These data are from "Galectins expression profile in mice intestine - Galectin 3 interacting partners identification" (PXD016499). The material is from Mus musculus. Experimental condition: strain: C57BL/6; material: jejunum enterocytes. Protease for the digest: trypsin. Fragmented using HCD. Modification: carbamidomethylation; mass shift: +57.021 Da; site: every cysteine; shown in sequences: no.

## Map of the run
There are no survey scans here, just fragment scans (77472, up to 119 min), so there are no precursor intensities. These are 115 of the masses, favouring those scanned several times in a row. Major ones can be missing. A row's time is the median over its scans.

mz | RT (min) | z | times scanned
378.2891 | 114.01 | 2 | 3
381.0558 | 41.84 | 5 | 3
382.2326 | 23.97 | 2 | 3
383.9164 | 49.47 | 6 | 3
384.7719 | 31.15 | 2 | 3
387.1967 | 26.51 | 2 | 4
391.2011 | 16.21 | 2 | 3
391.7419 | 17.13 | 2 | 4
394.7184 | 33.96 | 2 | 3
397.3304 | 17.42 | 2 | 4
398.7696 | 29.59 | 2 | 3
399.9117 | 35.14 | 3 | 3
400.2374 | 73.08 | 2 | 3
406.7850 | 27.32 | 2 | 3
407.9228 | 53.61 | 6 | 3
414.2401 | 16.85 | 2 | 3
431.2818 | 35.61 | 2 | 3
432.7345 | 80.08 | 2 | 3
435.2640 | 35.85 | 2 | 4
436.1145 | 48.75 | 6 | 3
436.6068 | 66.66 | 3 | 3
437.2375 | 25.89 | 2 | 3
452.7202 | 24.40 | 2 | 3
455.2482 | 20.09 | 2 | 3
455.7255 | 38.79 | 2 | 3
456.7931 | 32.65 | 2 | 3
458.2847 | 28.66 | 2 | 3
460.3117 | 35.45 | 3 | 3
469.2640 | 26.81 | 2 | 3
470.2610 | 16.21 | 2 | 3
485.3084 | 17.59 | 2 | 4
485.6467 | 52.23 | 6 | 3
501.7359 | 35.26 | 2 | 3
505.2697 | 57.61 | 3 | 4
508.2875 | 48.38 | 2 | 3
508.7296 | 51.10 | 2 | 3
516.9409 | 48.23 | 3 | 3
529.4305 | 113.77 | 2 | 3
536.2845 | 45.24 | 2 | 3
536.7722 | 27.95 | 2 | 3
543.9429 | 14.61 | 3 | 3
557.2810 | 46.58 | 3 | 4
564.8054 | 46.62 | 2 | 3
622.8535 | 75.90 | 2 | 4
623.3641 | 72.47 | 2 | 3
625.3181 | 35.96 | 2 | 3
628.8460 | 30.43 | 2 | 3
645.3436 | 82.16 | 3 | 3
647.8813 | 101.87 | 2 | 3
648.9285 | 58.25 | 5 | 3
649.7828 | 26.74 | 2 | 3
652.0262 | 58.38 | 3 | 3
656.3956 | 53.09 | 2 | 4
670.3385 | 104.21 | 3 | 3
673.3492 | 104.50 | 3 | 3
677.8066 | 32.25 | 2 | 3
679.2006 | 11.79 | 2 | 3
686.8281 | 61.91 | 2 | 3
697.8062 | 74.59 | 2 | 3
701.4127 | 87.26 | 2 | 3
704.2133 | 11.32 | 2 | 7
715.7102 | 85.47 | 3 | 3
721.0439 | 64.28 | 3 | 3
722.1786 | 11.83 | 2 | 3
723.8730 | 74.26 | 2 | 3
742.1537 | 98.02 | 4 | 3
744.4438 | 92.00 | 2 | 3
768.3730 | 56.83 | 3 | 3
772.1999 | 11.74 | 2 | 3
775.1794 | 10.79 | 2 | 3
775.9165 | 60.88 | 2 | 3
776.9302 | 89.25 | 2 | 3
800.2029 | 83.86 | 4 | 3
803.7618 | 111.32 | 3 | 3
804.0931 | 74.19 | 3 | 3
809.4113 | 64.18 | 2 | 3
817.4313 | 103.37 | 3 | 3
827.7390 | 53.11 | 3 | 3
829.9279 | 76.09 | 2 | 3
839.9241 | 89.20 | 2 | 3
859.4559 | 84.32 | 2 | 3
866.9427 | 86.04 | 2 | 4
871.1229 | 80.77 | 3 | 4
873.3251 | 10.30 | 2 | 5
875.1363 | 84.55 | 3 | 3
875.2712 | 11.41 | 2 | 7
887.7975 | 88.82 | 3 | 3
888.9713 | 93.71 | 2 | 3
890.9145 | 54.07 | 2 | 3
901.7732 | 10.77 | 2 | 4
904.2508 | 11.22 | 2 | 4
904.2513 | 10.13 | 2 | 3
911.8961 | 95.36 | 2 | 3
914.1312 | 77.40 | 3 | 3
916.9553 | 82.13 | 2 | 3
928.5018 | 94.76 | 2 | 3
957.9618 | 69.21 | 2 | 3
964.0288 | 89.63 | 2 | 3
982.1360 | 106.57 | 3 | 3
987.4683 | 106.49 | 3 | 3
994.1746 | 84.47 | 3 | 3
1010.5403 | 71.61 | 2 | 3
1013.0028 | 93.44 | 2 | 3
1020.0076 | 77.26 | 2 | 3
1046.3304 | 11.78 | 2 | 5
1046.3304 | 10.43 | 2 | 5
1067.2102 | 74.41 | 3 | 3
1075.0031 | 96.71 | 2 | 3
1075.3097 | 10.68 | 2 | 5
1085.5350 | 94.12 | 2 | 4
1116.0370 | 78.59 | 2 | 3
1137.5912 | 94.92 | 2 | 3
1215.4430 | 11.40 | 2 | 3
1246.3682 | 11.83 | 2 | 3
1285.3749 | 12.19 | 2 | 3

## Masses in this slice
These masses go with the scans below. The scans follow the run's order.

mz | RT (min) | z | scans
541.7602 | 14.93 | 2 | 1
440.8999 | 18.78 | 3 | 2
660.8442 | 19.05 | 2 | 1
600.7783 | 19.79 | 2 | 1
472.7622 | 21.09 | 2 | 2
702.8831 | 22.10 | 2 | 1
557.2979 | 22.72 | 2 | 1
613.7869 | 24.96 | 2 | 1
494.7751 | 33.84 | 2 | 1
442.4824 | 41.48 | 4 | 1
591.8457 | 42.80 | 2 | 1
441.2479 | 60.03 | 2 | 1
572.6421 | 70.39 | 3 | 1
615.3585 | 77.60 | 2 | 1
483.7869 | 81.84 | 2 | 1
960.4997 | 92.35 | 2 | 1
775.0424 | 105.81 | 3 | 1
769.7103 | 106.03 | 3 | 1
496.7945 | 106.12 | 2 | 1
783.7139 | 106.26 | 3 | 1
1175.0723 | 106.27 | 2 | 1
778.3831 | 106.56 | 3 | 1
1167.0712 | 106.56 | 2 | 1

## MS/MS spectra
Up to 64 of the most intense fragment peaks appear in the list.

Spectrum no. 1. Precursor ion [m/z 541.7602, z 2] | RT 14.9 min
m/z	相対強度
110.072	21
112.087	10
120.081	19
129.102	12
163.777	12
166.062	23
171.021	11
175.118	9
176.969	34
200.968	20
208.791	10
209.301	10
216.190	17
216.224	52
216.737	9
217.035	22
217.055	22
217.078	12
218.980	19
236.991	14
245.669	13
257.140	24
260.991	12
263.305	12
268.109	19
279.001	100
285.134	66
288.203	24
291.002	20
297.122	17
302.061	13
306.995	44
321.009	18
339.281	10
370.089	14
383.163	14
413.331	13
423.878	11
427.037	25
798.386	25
What each peak is: nothing assigned
Potential peptides: unassigned

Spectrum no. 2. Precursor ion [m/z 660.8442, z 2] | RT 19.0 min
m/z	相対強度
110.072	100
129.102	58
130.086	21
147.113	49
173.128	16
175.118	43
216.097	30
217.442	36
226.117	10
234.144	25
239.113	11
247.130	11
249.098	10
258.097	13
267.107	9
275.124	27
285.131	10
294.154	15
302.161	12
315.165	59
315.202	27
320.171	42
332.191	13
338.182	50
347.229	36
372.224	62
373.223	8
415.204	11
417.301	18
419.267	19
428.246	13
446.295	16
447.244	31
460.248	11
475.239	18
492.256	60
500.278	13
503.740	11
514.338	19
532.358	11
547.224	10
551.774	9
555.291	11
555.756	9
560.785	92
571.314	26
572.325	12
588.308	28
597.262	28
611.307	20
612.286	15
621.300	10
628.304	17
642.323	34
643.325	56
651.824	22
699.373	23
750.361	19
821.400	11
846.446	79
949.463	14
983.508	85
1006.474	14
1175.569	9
What each peak is: immonium H = 110.07, y(1)-H2O = 129.10, y(1)-NH3 = 130.09, y(1) = 147.11, a(2) = 173.13, int. GPA = 226.12, int. TH = 239.11, int. HH-CO = 247.13, int. HH = 275.12, y(3) = 315.20, b(3)-H2O = 320.17, b(3) = 338.18, y(4) = 372.22, a(4) = 447.24, b(4) = 475.24, y(9)++ = 492.26, y(5) = 500.28, b(9)++ = 503.74, y(10)++ = 560.79, y(6) = 571.31, y(11)++ = 611.31, y(7) = 699.37, b(6) = 750.36, b(7) = 821.40, y(8) = 846.45, b(8) = 949.46, y(9) = 983.51, b(9) = 1006.47
Potential peptides:
1. VTHHFQAQGPAK	99%

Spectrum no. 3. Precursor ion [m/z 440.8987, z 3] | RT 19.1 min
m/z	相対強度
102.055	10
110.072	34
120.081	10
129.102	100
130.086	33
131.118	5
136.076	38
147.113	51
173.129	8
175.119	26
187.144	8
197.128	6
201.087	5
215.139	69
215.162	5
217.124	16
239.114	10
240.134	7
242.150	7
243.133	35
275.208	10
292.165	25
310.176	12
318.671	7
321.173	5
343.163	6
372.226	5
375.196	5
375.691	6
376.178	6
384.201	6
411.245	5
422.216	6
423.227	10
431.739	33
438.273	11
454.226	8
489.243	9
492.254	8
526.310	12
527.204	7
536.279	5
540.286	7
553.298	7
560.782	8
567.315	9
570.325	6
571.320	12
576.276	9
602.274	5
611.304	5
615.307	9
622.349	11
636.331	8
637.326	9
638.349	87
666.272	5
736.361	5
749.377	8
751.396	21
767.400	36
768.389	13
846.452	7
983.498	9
Same neutral mass as scan 2, at another charge and at about the same time. Recurring here: that scan's y(1), y(4), y(6), y(8), y(9), y(9)++, y(10)++ and y(11)++.
What each peak is: immonium H = 110.07, immonium F = 120.08, y(1)-H2O = 129.10, y(1)-NH3 = 130.09, y(1) = 147.11, a(2) = 173.13, y(4) = 372.23, b(6)++ = 375.69, y(9)++ = 492.25, y(10)++ = 560.78, y(6) = 571.32, y(11)++ = 611.30, y(8) = 846.45, y(9) = 983.50
Potential peptides:
1. VTHHFQAQGPAK	99%

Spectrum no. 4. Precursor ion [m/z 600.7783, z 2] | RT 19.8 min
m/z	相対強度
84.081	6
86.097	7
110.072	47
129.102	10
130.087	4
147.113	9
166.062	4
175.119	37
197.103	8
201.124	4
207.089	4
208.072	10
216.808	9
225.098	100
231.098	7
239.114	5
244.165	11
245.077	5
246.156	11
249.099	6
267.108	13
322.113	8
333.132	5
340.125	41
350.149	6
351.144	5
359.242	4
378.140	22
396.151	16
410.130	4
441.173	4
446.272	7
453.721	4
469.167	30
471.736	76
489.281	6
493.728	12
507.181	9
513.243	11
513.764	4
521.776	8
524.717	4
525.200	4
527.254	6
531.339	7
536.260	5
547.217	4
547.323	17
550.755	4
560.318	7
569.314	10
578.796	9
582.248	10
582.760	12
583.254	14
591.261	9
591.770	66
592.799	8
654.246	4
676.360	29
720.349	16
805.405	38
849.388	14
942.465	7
What each peak is: immonium L/I = 86.10, immonium H = 110.07, y(1) = 175.12, a(2) = 231.10, int. EH-CO = 239.11, int. EH-H2O = 249.10, int. EH = 267.11, y(3) = 359.24, b(6)++ = 378.14, b(3) = 396.15, y(4) = 446.27, y(8)++ = 471.74, b(4)-H2O = 507.18, b(4) = 525.20, y(9)-H2O++ = 527.25, y(9)++ = 536.26, y(5) = 547.32, precursor-H2O++ = 591.77, b(5) = 654.25, y(6) = 676.36, y(7) = 805.41, y(8) = 942.47
Potential peptides:
1. EEHEETSAIR	99%

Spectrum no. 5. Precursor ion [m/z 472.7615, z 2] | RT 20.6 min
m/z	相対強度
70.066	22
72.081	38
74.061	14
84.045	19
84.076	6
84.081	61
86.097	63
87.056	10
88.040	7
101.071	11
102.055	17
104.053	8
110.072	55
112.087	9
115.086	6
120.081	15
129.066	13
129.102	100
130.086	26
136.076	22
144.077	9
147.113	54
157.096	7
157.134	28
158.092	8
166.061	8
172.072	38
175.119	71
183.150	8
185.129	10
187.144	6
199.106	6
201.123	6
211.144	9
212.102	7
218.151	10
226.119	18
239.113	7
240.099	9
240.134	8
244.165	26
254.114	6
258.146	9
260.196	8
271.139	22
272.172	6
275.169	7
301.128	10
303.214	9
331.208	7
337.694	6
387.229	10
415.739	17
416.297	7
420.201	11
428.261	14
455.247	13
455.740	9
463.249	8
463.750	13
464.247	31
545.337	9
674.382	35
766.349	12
What each peak is: immonium V = 72.08, immonium E-H2O = 84.05, immonium K-NH3 = 84.08, immonium L/I = 86.10, a(1) = 87.06, immonium E = 102.06, immonium R-NH3 = 112.09, a(2) = 144.08, y(1)-NH3 = 158.09, b(2) = 172.07, y(1) = 175.12, b(3)-NH3 = 254.11, b(3) = 271.14, y(2) = 303.21, y(5)++ = 337.69, y(6)++ = 387.23, y(7)++ = 415.74, y(3) = 416.30, precursor-H2O++ = 463.75, precursor-NH3++ = 464.25, y(4) = 545.34, y(5) = 674.38
Potential peptides:
1. NGVEEIKR	99%

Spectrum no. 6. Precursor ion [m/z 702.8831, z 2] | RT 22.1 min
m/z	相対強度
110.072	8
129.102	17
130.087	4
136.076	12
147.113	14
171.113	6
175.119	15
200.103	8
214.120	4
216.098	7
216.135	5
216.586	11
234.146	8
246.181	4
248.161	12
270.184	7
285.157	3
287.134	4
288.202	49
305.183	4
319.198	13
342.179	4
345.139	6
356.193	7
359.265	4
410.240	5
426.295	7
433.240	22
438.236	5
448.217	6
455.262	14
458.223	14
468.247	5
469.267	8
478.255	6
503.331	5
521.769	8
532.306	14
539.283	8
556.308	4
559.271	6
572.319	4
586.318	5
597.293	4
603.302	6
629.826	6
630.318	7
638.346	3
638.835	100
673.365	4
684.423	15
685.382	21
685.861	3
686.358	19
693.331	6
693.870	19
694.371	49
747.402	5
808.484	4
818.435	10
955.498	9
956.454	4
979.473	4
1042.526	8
What each peak is: y(1)-H2O = 129.10, y(1)-NH3 = 130.09, immonium Y = 136.08, y(1) = 147.11, y(2)-H2O = 216.14, y(2) = 234.15, y(3) = 305.18, b(3) = 426.30, y(4) = 468.25, b(8)++ = 469.27, b(10)++ = 586.32, y(5) = 597.29, b(11)++ = 629.83, precursor-NH3++ = 694.37, b(7) = 808.48, y(9) = 979.47
Potential peptides:
1. LRRPVGEEYASK	99%

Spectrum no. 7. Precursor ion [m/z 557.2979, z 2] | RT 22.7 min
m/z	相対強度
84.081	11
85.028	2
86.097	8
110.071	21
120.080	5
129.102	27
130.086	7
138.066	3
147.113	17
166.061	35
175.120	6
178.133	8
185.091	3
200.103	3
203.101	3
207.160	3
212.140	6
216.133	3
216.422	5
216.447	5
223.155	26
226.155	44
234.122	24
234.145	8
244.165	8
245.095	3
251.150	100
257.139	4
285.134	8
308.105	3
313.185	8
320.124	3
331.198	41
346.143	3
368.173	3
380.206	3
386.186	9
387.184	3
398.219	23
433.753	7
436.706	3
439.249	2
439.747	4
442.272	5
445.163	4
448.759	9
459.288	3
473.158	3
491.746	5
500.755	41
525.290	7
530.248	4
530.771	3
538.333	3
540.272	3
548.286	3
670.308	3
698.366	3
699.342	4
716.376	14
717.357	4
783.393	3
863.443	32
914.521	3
What each peak is: immonium K-NH3 = 84.08, immonium L/I = 86.10, immonium H = 110.07, immonium F = 120.08, y(1)-H2O = 129.10, y(1)-NH3 = 130.09, y(1) = 147.11, int. PS = 185.09, y(2)-H2O = 216.13, a(2) = 223.16, int. PK = 226.16, y(2) = 234.15, b(2) = 251.15, int. HF-CO = 257.14, int. HF = 285.13, int. FC = 308.11, y(3)-H2O = 313.19, y(3) = 331.20, b(3)-H2O = 380.21, int. CPK = 386.19, b(3) = 398.22, int. HFC = 445.16, y(4) = 459.29, y(8)-H2O++ = 491.75, y(8)++ = 500.76, y(5)-H2O = 538.33, precursor-H2O++ = 548.29, y(6)-H2O = 698.37, y(6)-NH3 = 699.34, y(6) = 716.38, b(6) = 783.39, y(7) = 863.44
Potential peptides:
1. LHFCPKPSK	99%

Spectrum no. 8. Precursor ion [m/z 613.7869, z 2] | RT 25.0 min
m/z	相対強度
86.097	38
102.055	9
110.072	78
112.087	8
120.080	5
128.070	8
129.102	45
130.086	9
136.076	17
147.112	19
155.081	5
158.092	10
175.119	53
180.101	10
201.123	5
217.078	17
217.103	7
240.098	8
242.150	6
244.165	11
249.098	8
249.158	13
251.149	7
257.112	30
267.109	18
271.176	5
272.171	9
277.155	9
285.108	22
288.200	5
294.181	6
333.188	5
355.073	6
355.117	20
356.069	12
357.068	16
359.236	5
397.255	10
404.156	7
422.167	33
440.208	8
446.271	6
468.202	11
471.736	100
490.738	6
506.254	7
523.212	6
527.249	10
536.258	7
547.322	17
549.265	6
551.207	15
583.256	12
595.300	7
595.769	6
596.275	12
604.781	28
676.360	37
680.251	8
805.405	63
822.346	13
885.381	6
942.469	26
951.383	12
Compared with scan 4, the neutral mass is about 26.02 Da heavier. The peaks in common include that scan's y(3), y(4), y(5), y(6), y(7), y(8), y(8)++ and y(9)++. Shifted by that mass: scan 4's b(3) to 422.17, b(4) to 551.21, b(5) to 680.25.
What each peak is: immonium L/I = 86.10, immonium E = 102.06, immonium H = 110.07, immonium R-NH3 = 112.09, a(1) = 128.07, y(1)-NH3 = 158.09, y(1) = 175.12, int. EH-H2O = 249.10, a(2) = 257.11, int. EH = 267.11, y(2)-NH3 = 271.18, b(2) = 285.11, y(2) = 288.20, y(3) = 359.24, b(3)-H2O = 404.16, b(3) = 422.17, y(4) = 446.27, y(8)++ = 471.74, a(4) = 523.21, y(9)-H2O++ = 527.25, y(9)++ = 536.26, y(5) = 547.32, b(4) = 551.21, precursor-H2O++ = 604.78, y(6) = 676.36, b(5) = 680.25, y(7) = 805.41, y(8) = 942.47
Potential peptides:
1. [Delta:H(2)C(2)]-EEHEETSAIR	90%

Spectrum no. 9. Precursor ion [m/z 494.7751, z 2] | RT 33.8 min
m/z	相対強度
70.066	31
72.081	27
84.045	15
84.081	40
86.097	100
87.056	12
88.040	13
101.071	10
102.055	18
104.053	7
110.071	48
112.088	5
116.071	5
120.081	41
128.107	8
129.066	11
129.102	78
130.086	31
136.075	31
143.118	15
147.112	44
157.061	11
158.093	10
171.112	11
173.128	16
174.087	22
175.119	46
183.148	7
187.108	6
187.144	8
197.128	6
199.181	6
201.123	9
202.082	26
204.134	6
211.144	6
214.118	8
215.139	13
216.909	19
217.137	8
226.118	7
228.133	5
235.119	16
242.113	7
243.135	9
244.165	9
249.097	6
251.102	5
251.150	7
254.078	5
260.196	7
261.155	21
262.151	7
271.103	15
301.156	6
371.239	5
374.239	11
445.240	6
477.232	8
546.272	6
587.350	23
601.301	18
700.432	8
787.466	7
What each peak is: immonium V = 72.08, immonium K-NH3 = 84.08, immonium L/I = 86.10, a(1) = 87.06, y(1)-H2O = 129.10, y(1)-NH3 = 130.09, y(1) = 147.11, a(2) = 174.09, b(2) = 202.08, int. GGV = 214.12, int. LGG = 228.13, y(2) = 261.16, b(3)-H2O = 271.10, y(3) = 374.24, y(6) = 587.35, y(7) = 700.43, y(8) = 787.47
Potential peptides:
1. NSSLGGVINK	99%

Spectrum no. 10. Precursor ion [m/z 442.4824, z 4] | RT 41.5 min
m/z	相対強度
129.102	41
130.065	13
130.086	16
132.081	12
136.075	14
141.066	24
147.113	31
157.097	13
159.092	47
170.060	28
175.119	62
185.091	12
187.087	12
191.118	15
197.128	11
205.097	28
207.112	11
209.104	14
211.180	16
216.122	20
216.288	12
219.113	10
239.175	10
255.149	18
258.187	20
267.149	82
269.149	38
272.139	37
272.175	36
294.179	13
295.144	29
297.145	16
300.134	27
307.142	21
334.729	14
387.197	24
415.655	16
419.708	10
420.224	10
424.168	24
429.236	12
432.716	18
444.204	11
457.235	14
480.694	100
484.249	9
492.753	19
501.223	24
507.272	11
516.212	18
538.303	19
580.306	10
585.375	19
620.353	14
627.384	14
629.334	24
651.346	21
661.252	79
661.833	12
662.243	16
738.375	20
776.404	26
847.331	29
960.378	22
What each peak is: immonium W = 159.09, y(1) = 175.12, a(2) = 272.18, y(3) = 387.20, y(8)++ = 457.24, int. IQQN = 484.25, y(9)++ = 492.75, y(6) = 629.33, y(12)-NH3++ = 661.83, y(7) = 776.40
Potential peptides:
1. WIQQNIAHFGGKPDR	90%

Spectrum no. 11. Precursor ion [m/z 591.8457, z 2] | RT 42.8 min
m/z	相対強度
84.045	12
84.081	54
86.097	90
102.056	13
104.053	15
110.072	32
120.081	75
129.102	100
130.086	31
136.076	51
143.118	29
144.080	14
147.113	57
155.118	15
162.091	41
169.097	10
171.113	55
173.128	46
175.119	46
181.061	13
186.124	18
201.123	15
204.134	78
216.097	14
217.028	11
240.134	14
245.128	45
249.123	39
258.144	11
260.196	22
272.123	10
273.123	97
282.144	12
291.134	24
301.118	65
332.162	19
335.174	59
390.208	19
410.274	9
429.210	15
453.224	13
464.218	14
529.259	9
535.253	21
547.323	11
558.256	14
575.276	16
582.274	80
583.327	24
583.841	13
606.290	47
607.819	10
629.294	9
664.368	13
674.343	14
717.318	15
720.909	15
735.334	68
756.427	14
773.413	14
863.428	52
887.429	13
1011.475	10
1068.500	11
What each peak is: nothing assigned
Potential peptides: unassigned

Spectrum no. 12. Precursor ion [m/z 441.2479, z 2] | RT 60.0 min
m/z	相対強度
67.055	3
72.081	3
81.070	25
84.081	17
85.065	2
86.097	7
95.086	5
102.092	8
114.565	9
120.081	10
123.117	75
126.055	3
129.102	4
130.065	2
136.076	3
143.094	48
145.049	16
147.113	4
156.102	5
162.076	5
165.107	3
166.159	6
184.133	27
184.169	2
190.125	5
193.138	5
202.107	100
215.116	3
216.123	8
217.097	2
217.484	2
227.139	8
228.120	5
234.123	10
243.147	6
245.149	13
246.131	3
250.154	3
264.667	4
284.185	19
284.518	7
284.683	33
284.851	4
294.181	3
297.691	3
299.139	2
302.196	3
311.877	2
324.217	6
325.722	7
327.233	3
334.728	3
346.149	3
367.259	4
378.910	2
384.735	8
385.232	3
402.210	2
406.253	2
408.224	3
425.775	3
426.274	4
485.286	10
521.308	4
What each peak is: immonium V = 72.08, immonium K-NH3 = 84.08, immonium L/I = 86.10, immonium F = 120.08, y(1)-H2O = 129.10, y(1) = 147.11, a(2) = 234.12, y(2) = 294.18, y(3) = 408.22, y(4) = 521.31
Potential peptides:
1. NFVINFK	90%

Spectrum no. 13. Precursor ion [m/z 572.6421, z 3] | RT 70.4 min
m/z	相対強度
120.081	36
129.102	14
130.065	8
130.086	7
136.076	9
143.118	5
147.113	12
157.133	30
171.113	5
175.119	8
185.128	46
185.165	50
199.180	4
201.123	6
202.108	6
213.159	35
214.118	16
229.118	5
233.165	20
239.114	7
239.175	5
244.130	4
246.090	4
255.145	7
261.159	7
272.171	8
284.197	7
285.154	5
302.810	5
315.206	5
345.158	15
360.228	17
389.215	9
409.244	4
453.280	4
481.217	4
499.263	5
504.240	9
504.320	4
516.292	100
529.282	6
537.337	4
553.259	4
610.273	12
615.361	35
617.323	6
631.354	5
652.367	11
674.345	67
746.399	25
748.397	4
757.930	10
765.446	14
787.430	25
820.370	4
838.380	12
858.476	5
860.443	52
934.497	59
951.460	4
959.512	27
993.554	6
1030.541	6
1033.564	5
What each peak is: y(1)-H2O = 129.10, y(1)-NH3 = 130.09, immonium Y = 136.08, y(1) = 147.11, b(2) = 239.11, y(3) = 409.24, y(4) = 537.34, b(4) = 553.26, b(5) = 610.27, y(5) = 652.37, y(6) = 765.45, b(7)-H2O = 820.37, b(7) = 838.38, b(8) = 951.46, y(8) = 993.55
Potential peptides:
1. HTQWGLDLLDKYVK	90%

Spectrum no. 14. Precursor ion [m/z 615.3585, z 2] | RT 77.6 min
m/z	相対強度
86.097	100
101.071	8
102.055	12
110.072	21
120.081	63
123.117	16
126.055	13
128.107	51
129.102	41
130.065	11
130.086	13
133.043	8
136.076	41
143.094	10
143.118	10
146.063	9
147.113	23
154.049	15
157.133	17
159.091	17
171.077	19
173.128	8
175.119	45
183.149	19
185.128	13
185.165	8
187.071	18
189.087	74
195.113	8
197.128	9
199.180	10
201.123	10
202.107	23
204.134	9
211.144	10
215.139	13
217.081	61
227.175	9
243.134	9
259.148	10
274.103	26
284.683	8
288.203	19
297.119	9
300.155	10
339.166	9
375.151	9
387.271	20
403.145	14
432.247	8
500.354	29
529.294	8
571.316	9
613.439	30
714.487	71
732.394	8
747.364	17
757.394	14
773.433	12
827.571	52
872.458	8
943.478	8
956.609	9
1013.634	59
What each peak is: immonium L/I = 86.10, immonium E = 102.06, y(1) = 175.12, int. EG = 187.07, a(2) = 189.09, int. LT-H2O = 197.13, int. LL-CO = 199.18, int. LT = 215.14, b(2) = 217.08, int. LL = 227.18, int. EL = 243.13, b(3) = 274.10, y(2) = 288.20, int. GEL = 300.16, a(4) = 375.15, y(3) = 387.27, b(4) = 403.15, y(4) = 500.35, y(5) = 613.44, y(6) = 714.49, y(7) = 827.57, y(8) = 956.61, y(9) = 1013.63
Potential peptides:
1. SEGELTLLVLR	99%

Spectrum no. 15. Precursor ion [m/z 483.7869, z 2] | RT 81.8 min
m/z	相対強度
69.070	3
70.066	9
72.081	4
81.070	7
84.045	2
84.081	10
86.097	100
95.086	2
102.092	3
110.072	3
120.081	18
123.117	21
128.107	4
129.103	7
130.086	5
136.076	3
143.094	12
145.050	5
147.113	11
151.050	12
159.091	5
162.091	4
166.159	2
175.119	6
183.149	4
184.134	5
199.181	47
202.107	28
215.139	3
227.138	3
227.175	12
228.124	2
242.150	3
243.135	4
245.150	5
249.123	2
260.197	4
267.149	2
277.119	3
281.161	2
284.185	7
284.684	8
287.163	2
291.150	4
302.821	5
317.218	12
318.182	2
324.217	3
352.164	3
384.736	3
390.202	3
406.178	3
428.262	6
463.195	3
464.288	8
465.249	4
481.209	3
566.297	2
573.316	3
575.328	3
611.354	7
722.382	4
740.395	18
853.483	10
What each peak is: immonium E-H2O = 84.05, immonium K-NH3 = 84.08, immonium L/I = 86.10, immonium F = 120.08, y(1)-H2O = 129.10, y(1)-NH3 = 130.09, y(1) = 147.11, a(2) = 199.18, int. LE-CO = 215.14, b(2) = 227.18, int. LE = 243.14, int. EF-CO = 249.12, y(2) = 260.20, int. EF = 277.12, y(3) = 317.22, int. FGL = 318.18, int. FFG = 352.16, int. LEF = 390.20, y(4) = 464.29, int. FFGL = 465.25, int. EFFG = 481.21, y(5) = 611.35, y(6)-H2O = 722.38, y(6) = 740.40, y(7) = 853.48
Potential peptides:
1. ILEFFGLK	99%

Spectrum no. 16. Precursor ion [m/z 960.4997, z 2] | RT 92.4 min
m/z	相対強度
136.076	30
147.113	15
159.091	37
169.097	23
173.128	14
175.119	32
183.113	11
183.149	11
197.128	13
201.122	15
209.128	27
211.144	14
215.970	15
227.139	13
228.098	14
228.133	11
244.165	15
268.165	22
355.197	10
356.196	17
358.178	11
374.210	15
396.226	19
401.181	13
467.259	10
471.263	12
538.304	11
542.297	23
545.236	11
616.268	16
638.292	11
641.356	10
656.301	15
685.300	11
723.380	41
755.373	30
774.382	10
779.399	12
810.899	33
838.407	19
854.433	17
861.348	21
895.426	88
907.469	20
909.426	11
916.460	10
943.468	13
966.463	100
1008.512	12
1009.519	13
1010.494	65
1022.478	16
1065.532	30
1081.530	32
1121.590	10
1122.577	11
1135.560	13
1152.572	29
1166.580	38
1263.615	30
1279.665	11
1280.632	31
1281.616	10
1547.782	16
What each peak is: y(1) = 147.11, a(2) = 173.13, b(2)-H2O = 183.11, b(2) = 201.12, y(15)++ = 810.90, y(9) = 1022.48, y(10) = 1135.56, y(12) = 1263.62
Potential peptides:
1. VTVPLM[Oxidation]GAISDLCEALSK	90%

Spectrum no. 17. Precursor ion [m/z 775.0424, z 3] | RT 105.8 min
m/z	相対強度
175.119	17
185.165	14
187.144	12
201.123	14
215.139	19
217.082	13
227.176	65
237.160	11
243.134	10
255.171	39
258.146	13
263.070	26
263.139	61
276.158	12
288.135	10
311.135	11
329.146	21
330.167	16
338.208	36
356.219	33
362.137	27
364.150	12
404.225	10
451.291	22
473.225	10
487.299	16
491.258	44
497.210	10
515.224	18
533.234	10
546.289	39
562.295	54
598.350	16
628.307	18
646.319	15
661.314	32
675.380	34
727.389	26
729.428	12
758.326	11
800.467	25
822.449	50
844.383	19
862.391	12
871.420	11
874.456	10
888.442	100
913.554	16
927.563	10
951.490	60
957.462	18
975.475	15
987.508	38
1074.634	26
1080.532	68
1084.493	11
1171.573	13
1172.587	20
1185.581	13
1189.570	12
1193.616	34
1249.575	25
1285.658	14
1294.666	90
What each peak is: y(2)-H2O = 258.15, y(2) = 276.16, b(4)-H2O = 329.15, int. LSE = 330.17, int. VDM[Oxidation] = 362.14, b(5)-H2O = 515.22, b(5) = 533.23, y(5) = 546.29, b(6)-H2O = 628.31, b(6) = 646.32, y(6) = 661.31, y(7)-NH3 = 758.33, b(8)-H2O = 844.38, b(8) = 862.39, y(8)-NH3 = 871.42, y(8) = 888.44, b(9)-H2O = 957.46, b(9) = 975.48, y(9) = 987.51, b(11)-H2O = 1171.57, b(11) = 1189.57, y(11) = 1249.58
Potential peptides:
1. SGTTWLSEIVDM[Oxidation]VLNDGNVEK	99%

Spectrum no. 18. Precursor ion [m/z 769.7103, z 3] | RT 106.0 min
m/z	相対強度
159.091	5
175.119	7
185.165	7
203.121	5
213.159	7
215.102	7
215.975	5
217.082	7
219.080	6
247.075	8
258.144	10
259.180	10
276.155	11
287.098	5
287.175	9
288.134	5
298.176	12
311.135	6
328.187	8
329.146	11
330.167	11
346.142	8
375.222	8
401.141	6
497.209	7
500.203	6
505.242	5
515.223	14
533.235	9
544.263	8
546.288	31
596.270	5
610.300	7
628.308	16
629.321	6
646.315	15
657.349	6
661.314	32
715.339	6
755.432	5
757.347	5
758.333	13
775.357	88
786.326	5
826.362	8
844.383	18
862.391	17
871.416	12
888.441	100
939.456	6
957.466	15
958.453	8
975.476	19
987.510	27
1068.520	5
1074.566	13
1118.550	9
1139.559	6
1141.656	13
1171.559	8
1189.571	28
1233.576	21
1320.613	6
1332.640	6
Compared with scan 17, the neutral mass is about 16.00 Da lighter. Recurring here: that scan's b(8), b(9), b(11), y(2), y(5), y(6), y(8) and y(9). Moved by the same mass: scan 17's y(11) to 1233.58.
What each peak is: immonium W = 159.09, int. IV-CO = 185.17, int. IV = 213.16, int. VD = 215.10, int. SE = 217.08, int. DM-CO = 219.08, int. DM = 247.08, y(2)-H2O = 258.14, y(2) = 276.16, int. NDG = 287.10, int. TW = 288.13, int. IVD = 328.19, b(4)-H2O = 329.15, int. LSE = 330.17, int. VDM = 346.14, y(3) = 375.22, int. NDGN = 401.14, a(5) = 505.24, b(5)-H2O = 515.22, b(5) = 533.24, y(5) = 546.29, b(6)-H2O = 628.31, b(6) = 646.32, y(6) = 661.31, b(7)-H2O = 715.34, y(7)-H2O = 757.35, y(7)-NH3 = 758.33, y(7) = 775.36, b(8)-H2O = 844.38, b(8) = 862.39, y(8)-NH3 = 871.42, y(8) = 888.44, b(9)-H2O = 957.47, b(9) = 975.48, y(9) = 987.51, y(10) = 1118.55, b(11)-H2O = 1171.56, b(11) = 1189.57, y(11) = 1233.58, b(12) = 1320.61, y(12) = 1332.64
Potential peptides:
1. SGTTWLSEIVDMVLNDGNVEK	99%

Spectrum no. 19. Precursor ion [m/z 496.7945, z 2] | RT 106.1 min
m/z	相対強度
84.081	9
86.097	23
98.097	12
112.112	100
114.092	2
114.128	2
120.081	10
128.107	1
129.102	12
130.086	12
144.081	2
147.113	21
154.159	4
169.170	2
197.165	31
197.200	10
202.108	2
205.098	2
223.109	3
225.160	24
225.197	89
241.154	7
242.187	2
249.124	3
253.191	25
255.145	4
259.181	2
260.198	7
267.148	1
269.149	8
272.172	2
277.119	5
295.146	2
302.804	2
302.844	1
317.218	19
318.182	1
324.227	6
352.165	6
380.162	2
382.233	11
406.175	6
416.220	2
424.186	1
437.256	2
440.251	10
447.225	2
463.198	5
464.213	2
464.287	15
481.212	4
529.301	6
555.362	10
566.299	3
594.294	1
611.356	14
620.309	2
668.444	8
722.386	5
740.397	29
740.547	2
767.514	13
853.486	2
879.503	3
Compared with scan 15, the neutral mass is about 26.02 Da heavier. The peaks in common include that scan's y(1), y(2), y(3), y(4), y(5), y(6) and y(7). Shifted by that mass: scan 15's b(2) to 253.19.
What each peak is: immonium K-NH3 = 84.08, immonium L/I = 86.10, a(1) = 112.11, immonium F = 120.08, y(1)-H2O = 129.10, y(1)-NH3 = 130.09, y(1) = 147.11, int. FG = 205.10, a(2) = 225.20, y(2)-H2O = 242.19, int. EF-CO = 249.12, b(2) = 253.19, y(2) = 260.20, int. FF-CO = 267.15, int. EF = 277.12, int. FF = 295.15, y(3) = 317.22, int. FGL = 318.18, int. FFG = 352.17, b(3) = 382.23, int. EFF-H2O = 406.18, int. EFF = 424.19, y(4) = 464.29, int. EFFG = 481.21, b(4) = 529.30, y(5) = 611.36, y(6)-H2O = 722.39, y(6) = 740.40, y(7) = 853.49
Potential peptides:
1. [Delta:H(2)C(2)]-ILEFFGLK	80%

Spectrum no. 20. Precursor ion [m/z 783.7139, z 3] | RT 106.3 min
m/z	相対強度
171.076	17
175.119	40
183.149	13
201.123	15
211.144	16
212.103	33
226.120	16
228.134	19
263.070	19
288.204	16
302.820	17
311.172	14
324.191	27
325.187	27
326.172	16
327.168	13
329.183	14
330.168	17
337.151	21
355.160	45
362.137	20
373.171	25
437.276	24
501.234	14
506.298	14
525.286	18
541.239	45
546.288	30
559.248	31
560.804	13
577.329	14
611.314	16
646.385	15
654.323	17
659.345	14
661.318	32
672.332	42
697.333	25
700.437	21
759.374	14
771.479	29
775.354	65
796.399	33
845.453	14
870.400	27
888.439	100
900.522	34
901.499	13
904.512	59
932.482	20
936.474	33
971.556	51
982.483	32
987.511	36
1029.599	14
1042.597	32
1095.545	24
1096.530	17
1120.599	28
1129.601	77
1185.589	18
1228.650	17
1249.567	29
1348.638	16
Against scan 17, the neutral mass is about 26.01 Da heavier. Shared peaks include that scan's y(5), y(6), y(8), y(9) and y(11). Shifted by that mass: that scan's b(5) to 559.25, b(6) to 672.33.
What each peak is: b(2) = 171.08, int. LSE = 330.17, b(4)-H2O = 355.16, int. VDM[Oxidation] = 362.14, b(4) = 373.17, b(5)-H2O = 541.24, y(5) = 546.29, b(5) = 559.25, b(6)-H2O = 654.32, y(6) = 661.32, b(6) = 672.33, b(7) = 759.37, y(7) = 775.35, b(8)-H2O = 870.40, y(8) = 888.44, y(9) = 987.51, y(11) = 1249.57, y(12) = 1348.64
Potential peptides:
1. [Delta:H(2)C(2)]-SGTTWLSEIVDM[Oxidation]VLNDGNVEK	85%

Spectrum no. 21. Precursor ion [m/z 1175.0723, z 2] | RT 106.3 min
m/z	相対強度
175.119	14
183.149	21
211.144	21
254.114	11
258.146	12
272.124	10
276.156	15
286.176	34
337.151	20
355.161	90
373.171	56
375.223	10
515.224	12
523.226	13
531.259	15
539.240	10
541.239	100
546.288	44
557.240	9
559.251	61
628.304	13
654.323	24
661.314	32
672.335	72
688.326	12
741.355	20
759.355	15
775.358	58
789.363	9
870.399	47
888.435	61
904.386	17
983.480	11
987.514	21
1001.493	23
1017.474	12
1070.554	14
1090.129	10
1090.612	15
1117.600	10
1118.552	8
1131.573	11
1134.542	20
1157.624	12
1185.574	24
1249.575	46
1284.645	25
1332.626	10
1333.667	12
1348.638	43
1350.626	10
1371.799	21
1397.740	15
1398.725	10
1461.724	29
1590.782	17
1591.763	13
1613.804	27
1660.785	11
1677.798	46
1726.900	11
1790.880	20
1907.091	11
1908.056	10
The same neutral mass as scan 20, in a different charge state and at about the same time. The peaks in common include that scan's b(6), y(5), y(6), y(7), y(8), y(9), y(11) and y(12).
What each peak is: b(3)-H2O = 254.11, y(2)-H2O = 258.15, b(3) = 272.12, y(2) = 276.16, b(4)-H2O = 355.16, b(4) = 373.17, y(3) = 375.22, a(5) = 531.26, b(5)-H2O = 541.24, y(5) = 546.29, b(5) = 559.25, b(6)-H2O = 654.32, y(6) = 661.31, b(6) = 672.34, b(7)-H2O = 741.36, y(7) = 775.36, b(8)-H2O = 870.40, y(8) = 888.44, b(9)-H2O = 983.48, y(9) = 987.51, b(9) = 1001.49, y(10)-CH4SO = 1070.55, y(20)++ = 1118.55, y(10) = 1134.54, y(11)-CH4SO = 1185.57, y(11) = 1249.58, y(12)-CH4SO = 1284.65, y(12) = 1348.64, y(13) = 1461.72, y(15)-CH4SO = 1613.80, y(15)-NH3 = 1660.79, y(15) = 1677.80, y(16) = 1790.88
Potential peptides:
1. [Delta:H(2)C(2)]-SGTTWLSEIVDM[Oxidation]VLNDGNVEK	85%

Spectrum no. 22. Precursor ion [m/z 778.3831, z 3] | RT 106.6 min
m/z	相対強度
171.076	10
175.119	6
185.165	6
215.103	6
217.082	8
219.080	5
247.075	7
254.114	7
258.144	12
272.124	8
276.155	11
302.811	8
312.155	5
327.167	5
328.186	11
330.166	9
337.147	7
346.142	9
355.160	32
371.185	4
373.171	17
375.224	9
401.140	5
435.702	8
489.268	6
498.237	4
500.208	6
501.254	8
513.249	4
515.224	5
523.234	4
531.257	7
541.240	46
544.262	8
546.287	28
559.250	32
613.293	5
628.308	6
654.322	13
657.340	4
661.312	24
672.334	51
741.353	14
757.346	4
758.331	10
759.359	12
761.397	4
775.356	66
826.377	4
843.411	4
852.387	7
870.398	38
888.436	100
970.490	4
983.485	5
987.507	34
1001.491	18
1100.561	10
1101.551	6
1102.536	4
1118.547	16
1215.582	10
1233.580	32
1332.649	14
Compared with scan 20, the neutral mass is about 15.99 Da lighter. Recurring here: scan 20's b(5), b(6), b(7), y(5), y(6), y(7), y(8) and y(9). Shifted by that mass: scan 20's y(11) to 1233.58, y(12) to 1332.65.
What each peak is: b(2) = 171.08, int. VD = 215.10, int. SE = 217.08, int. DM-CO = 219.08, int. DM = 247.08, b(3)-H2O = 254.11, y(2)-H2O = 258.14, b(3) = 272.12, y(2) = 276.16, int. LSE-H2O = 312.16, int. IVD = 328.19, int. LSE = 330.17, int. VDM = 346.14, b(4)-H2O = 355.16, b(4) = 373.17, y(3) = 375.22, int. NDGN = 401.14, y(4) = 489.27, a(5) = 531.26, b(5)-H2O = 541.24, y(5) = 546.29, b(5) = 559.25, b(6)-H2O = 654.32, y(6) = 661.31, b(6) = 672.33, b(7)-H2O = 741.35, y(7)-H2O = 757.35, y(7)-NH3 = 758.33, b(7) = 759.36, y(7) = 775.36, b(8)-H2O = 870.40, y(8) = 888.44, y(9)-NH3 = 970.49, b(9)-H2O = 983.49, y(9) = 987.51, b(9) = 1001.49, b(10) = 1100.56, y(10) = 1118.55, b(11) = 1215.58, y(11) = 1233.58, y(12) = 1332.65
Potential peptides:
1. [Delta:H(2)C(2)]-SGTTWLSEIVDMVLNDGNVEK	85%

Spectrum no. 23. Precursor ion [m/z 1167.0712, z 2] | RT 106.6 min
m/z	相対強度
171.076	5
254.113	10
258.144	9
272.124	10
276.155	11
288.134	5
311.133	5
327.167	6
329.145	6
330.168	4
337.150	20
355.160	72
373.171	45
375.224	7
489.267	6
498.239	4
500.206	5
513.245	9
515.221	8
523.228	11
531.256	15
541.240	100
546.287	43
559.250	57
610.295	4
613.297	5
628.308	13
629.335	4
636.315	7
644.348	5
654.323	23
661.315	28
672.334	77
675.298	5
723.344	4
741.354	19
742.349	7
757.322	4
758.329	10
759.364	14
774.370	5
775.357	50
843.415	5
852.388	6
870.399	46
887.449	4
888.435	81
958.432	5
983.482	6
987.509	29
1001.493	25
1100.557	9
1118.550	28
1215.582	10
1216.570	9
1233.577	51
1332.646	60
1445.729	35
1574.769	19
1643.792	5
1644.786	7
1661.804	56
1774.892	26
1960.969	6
The same neutral mass as scan 22, at another charge and at about the same time. Shared peaks include that scan's y(5), y(6), y(7), y(8), y(9), y(10), y(11) and y(12).
What each peak is: b(2) = 171.08, b(3)-H2O = 254.11, y(2)-H2O = 258.14, b(3) = 272.12, y(2) = 276.16, int. TW = 288.13, int. LSE = 330.17, b(4)-H2O = 355.16, b(4) = 373.17, y(3) = 375.22, y(4) = 489.27, a(5) = 531.26, b(5)-H2O = 541.24, y(5) = 546.29, b(5) = 559.25, b(6)-H2O = 654.32, y(6) = 661.32, b(6) = 672.33, b(7)-H2O = 741.35, y(7)-NH3 = 758.33, b(7) = 759.36, y(7) = 775.36, b(8)-H2O = 870.40, y(8) = 888.44, b(9)-H2O = 983.48, y(9) = 987.51, b(9) = 1001.49, b(10) = 1100.56, y(10) = 1118.55, b(11) = 1215.58, y(11) = 1233.58, y(12) = 1332.65, y(13) = 1445.73, y(14) = 1574.77, y(15)-H2O = 1643.79, y(15)-NH3 = 1644.79, y(15) = 1661.80, y(16) = 1774.89, y(17) = 1960.97
Potential peptides:
1. [Delta:H(2)C(2)]-SGTTWLSEIVDMVLNDGNVEK	85%

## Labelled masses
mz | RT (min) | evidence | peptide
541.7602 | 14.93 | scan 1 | unassigned
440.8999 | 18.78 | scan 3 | VTHHFQAQGPAK
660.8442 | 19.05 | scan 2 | VTHHFQAQGPAK
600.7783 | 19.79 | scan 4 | EEHEETSAIR
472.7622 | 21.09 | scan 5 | NGVEEIKR
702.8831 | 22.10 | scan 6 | LRRPVGEEYASK
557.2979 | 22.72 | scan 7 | LHFCPKPSK
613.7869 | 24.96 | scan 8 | [Delta:H(2)C(2)]-EEHEETSAIR
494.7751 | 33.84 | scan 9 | NSSLGGVINK
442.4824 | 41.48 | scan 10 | WIQQNIAHFGGKPDR
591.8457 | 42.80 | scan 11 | unassigned
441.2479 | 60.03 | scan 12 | NFVINFK
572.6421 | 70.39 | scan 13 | HTQWGLDLLDKYVK
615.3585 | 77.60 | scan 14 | SEGELTLLVLR
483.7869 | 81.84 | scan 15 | ILEFFGLK
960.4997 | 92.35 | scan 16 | VTVPLM[Oxidation]GAISDLCEALSK
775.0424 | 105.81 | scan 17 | SGTTWLSEIVDM[Oxidation]VLNDGNVEK
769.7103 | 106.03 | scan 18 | SGTTWLSEIVDMVLNDGNVEK
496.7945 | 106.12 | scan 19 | [Delta:H(2)C(2)]-ILEFFGLK (uncertain)
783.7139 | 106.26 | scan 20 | [Delta:H(2)C(2)]-SGTTWLSEIVDM[Oxidation]VLNDGNVEK
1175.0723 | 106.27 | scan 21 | [Delta:H(2)C(2)]-SGTTWLSEIVDM[Oxidation]VLNDGNVEK
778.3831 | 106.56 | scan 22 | [Delta:H(2)C(2)]-SGTTWLSEIVDMVLNDGNVEK
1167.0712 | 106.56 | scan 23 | [Delta:H(2)C(2)]-SGTTWLSEIVDMVLNDGNVEK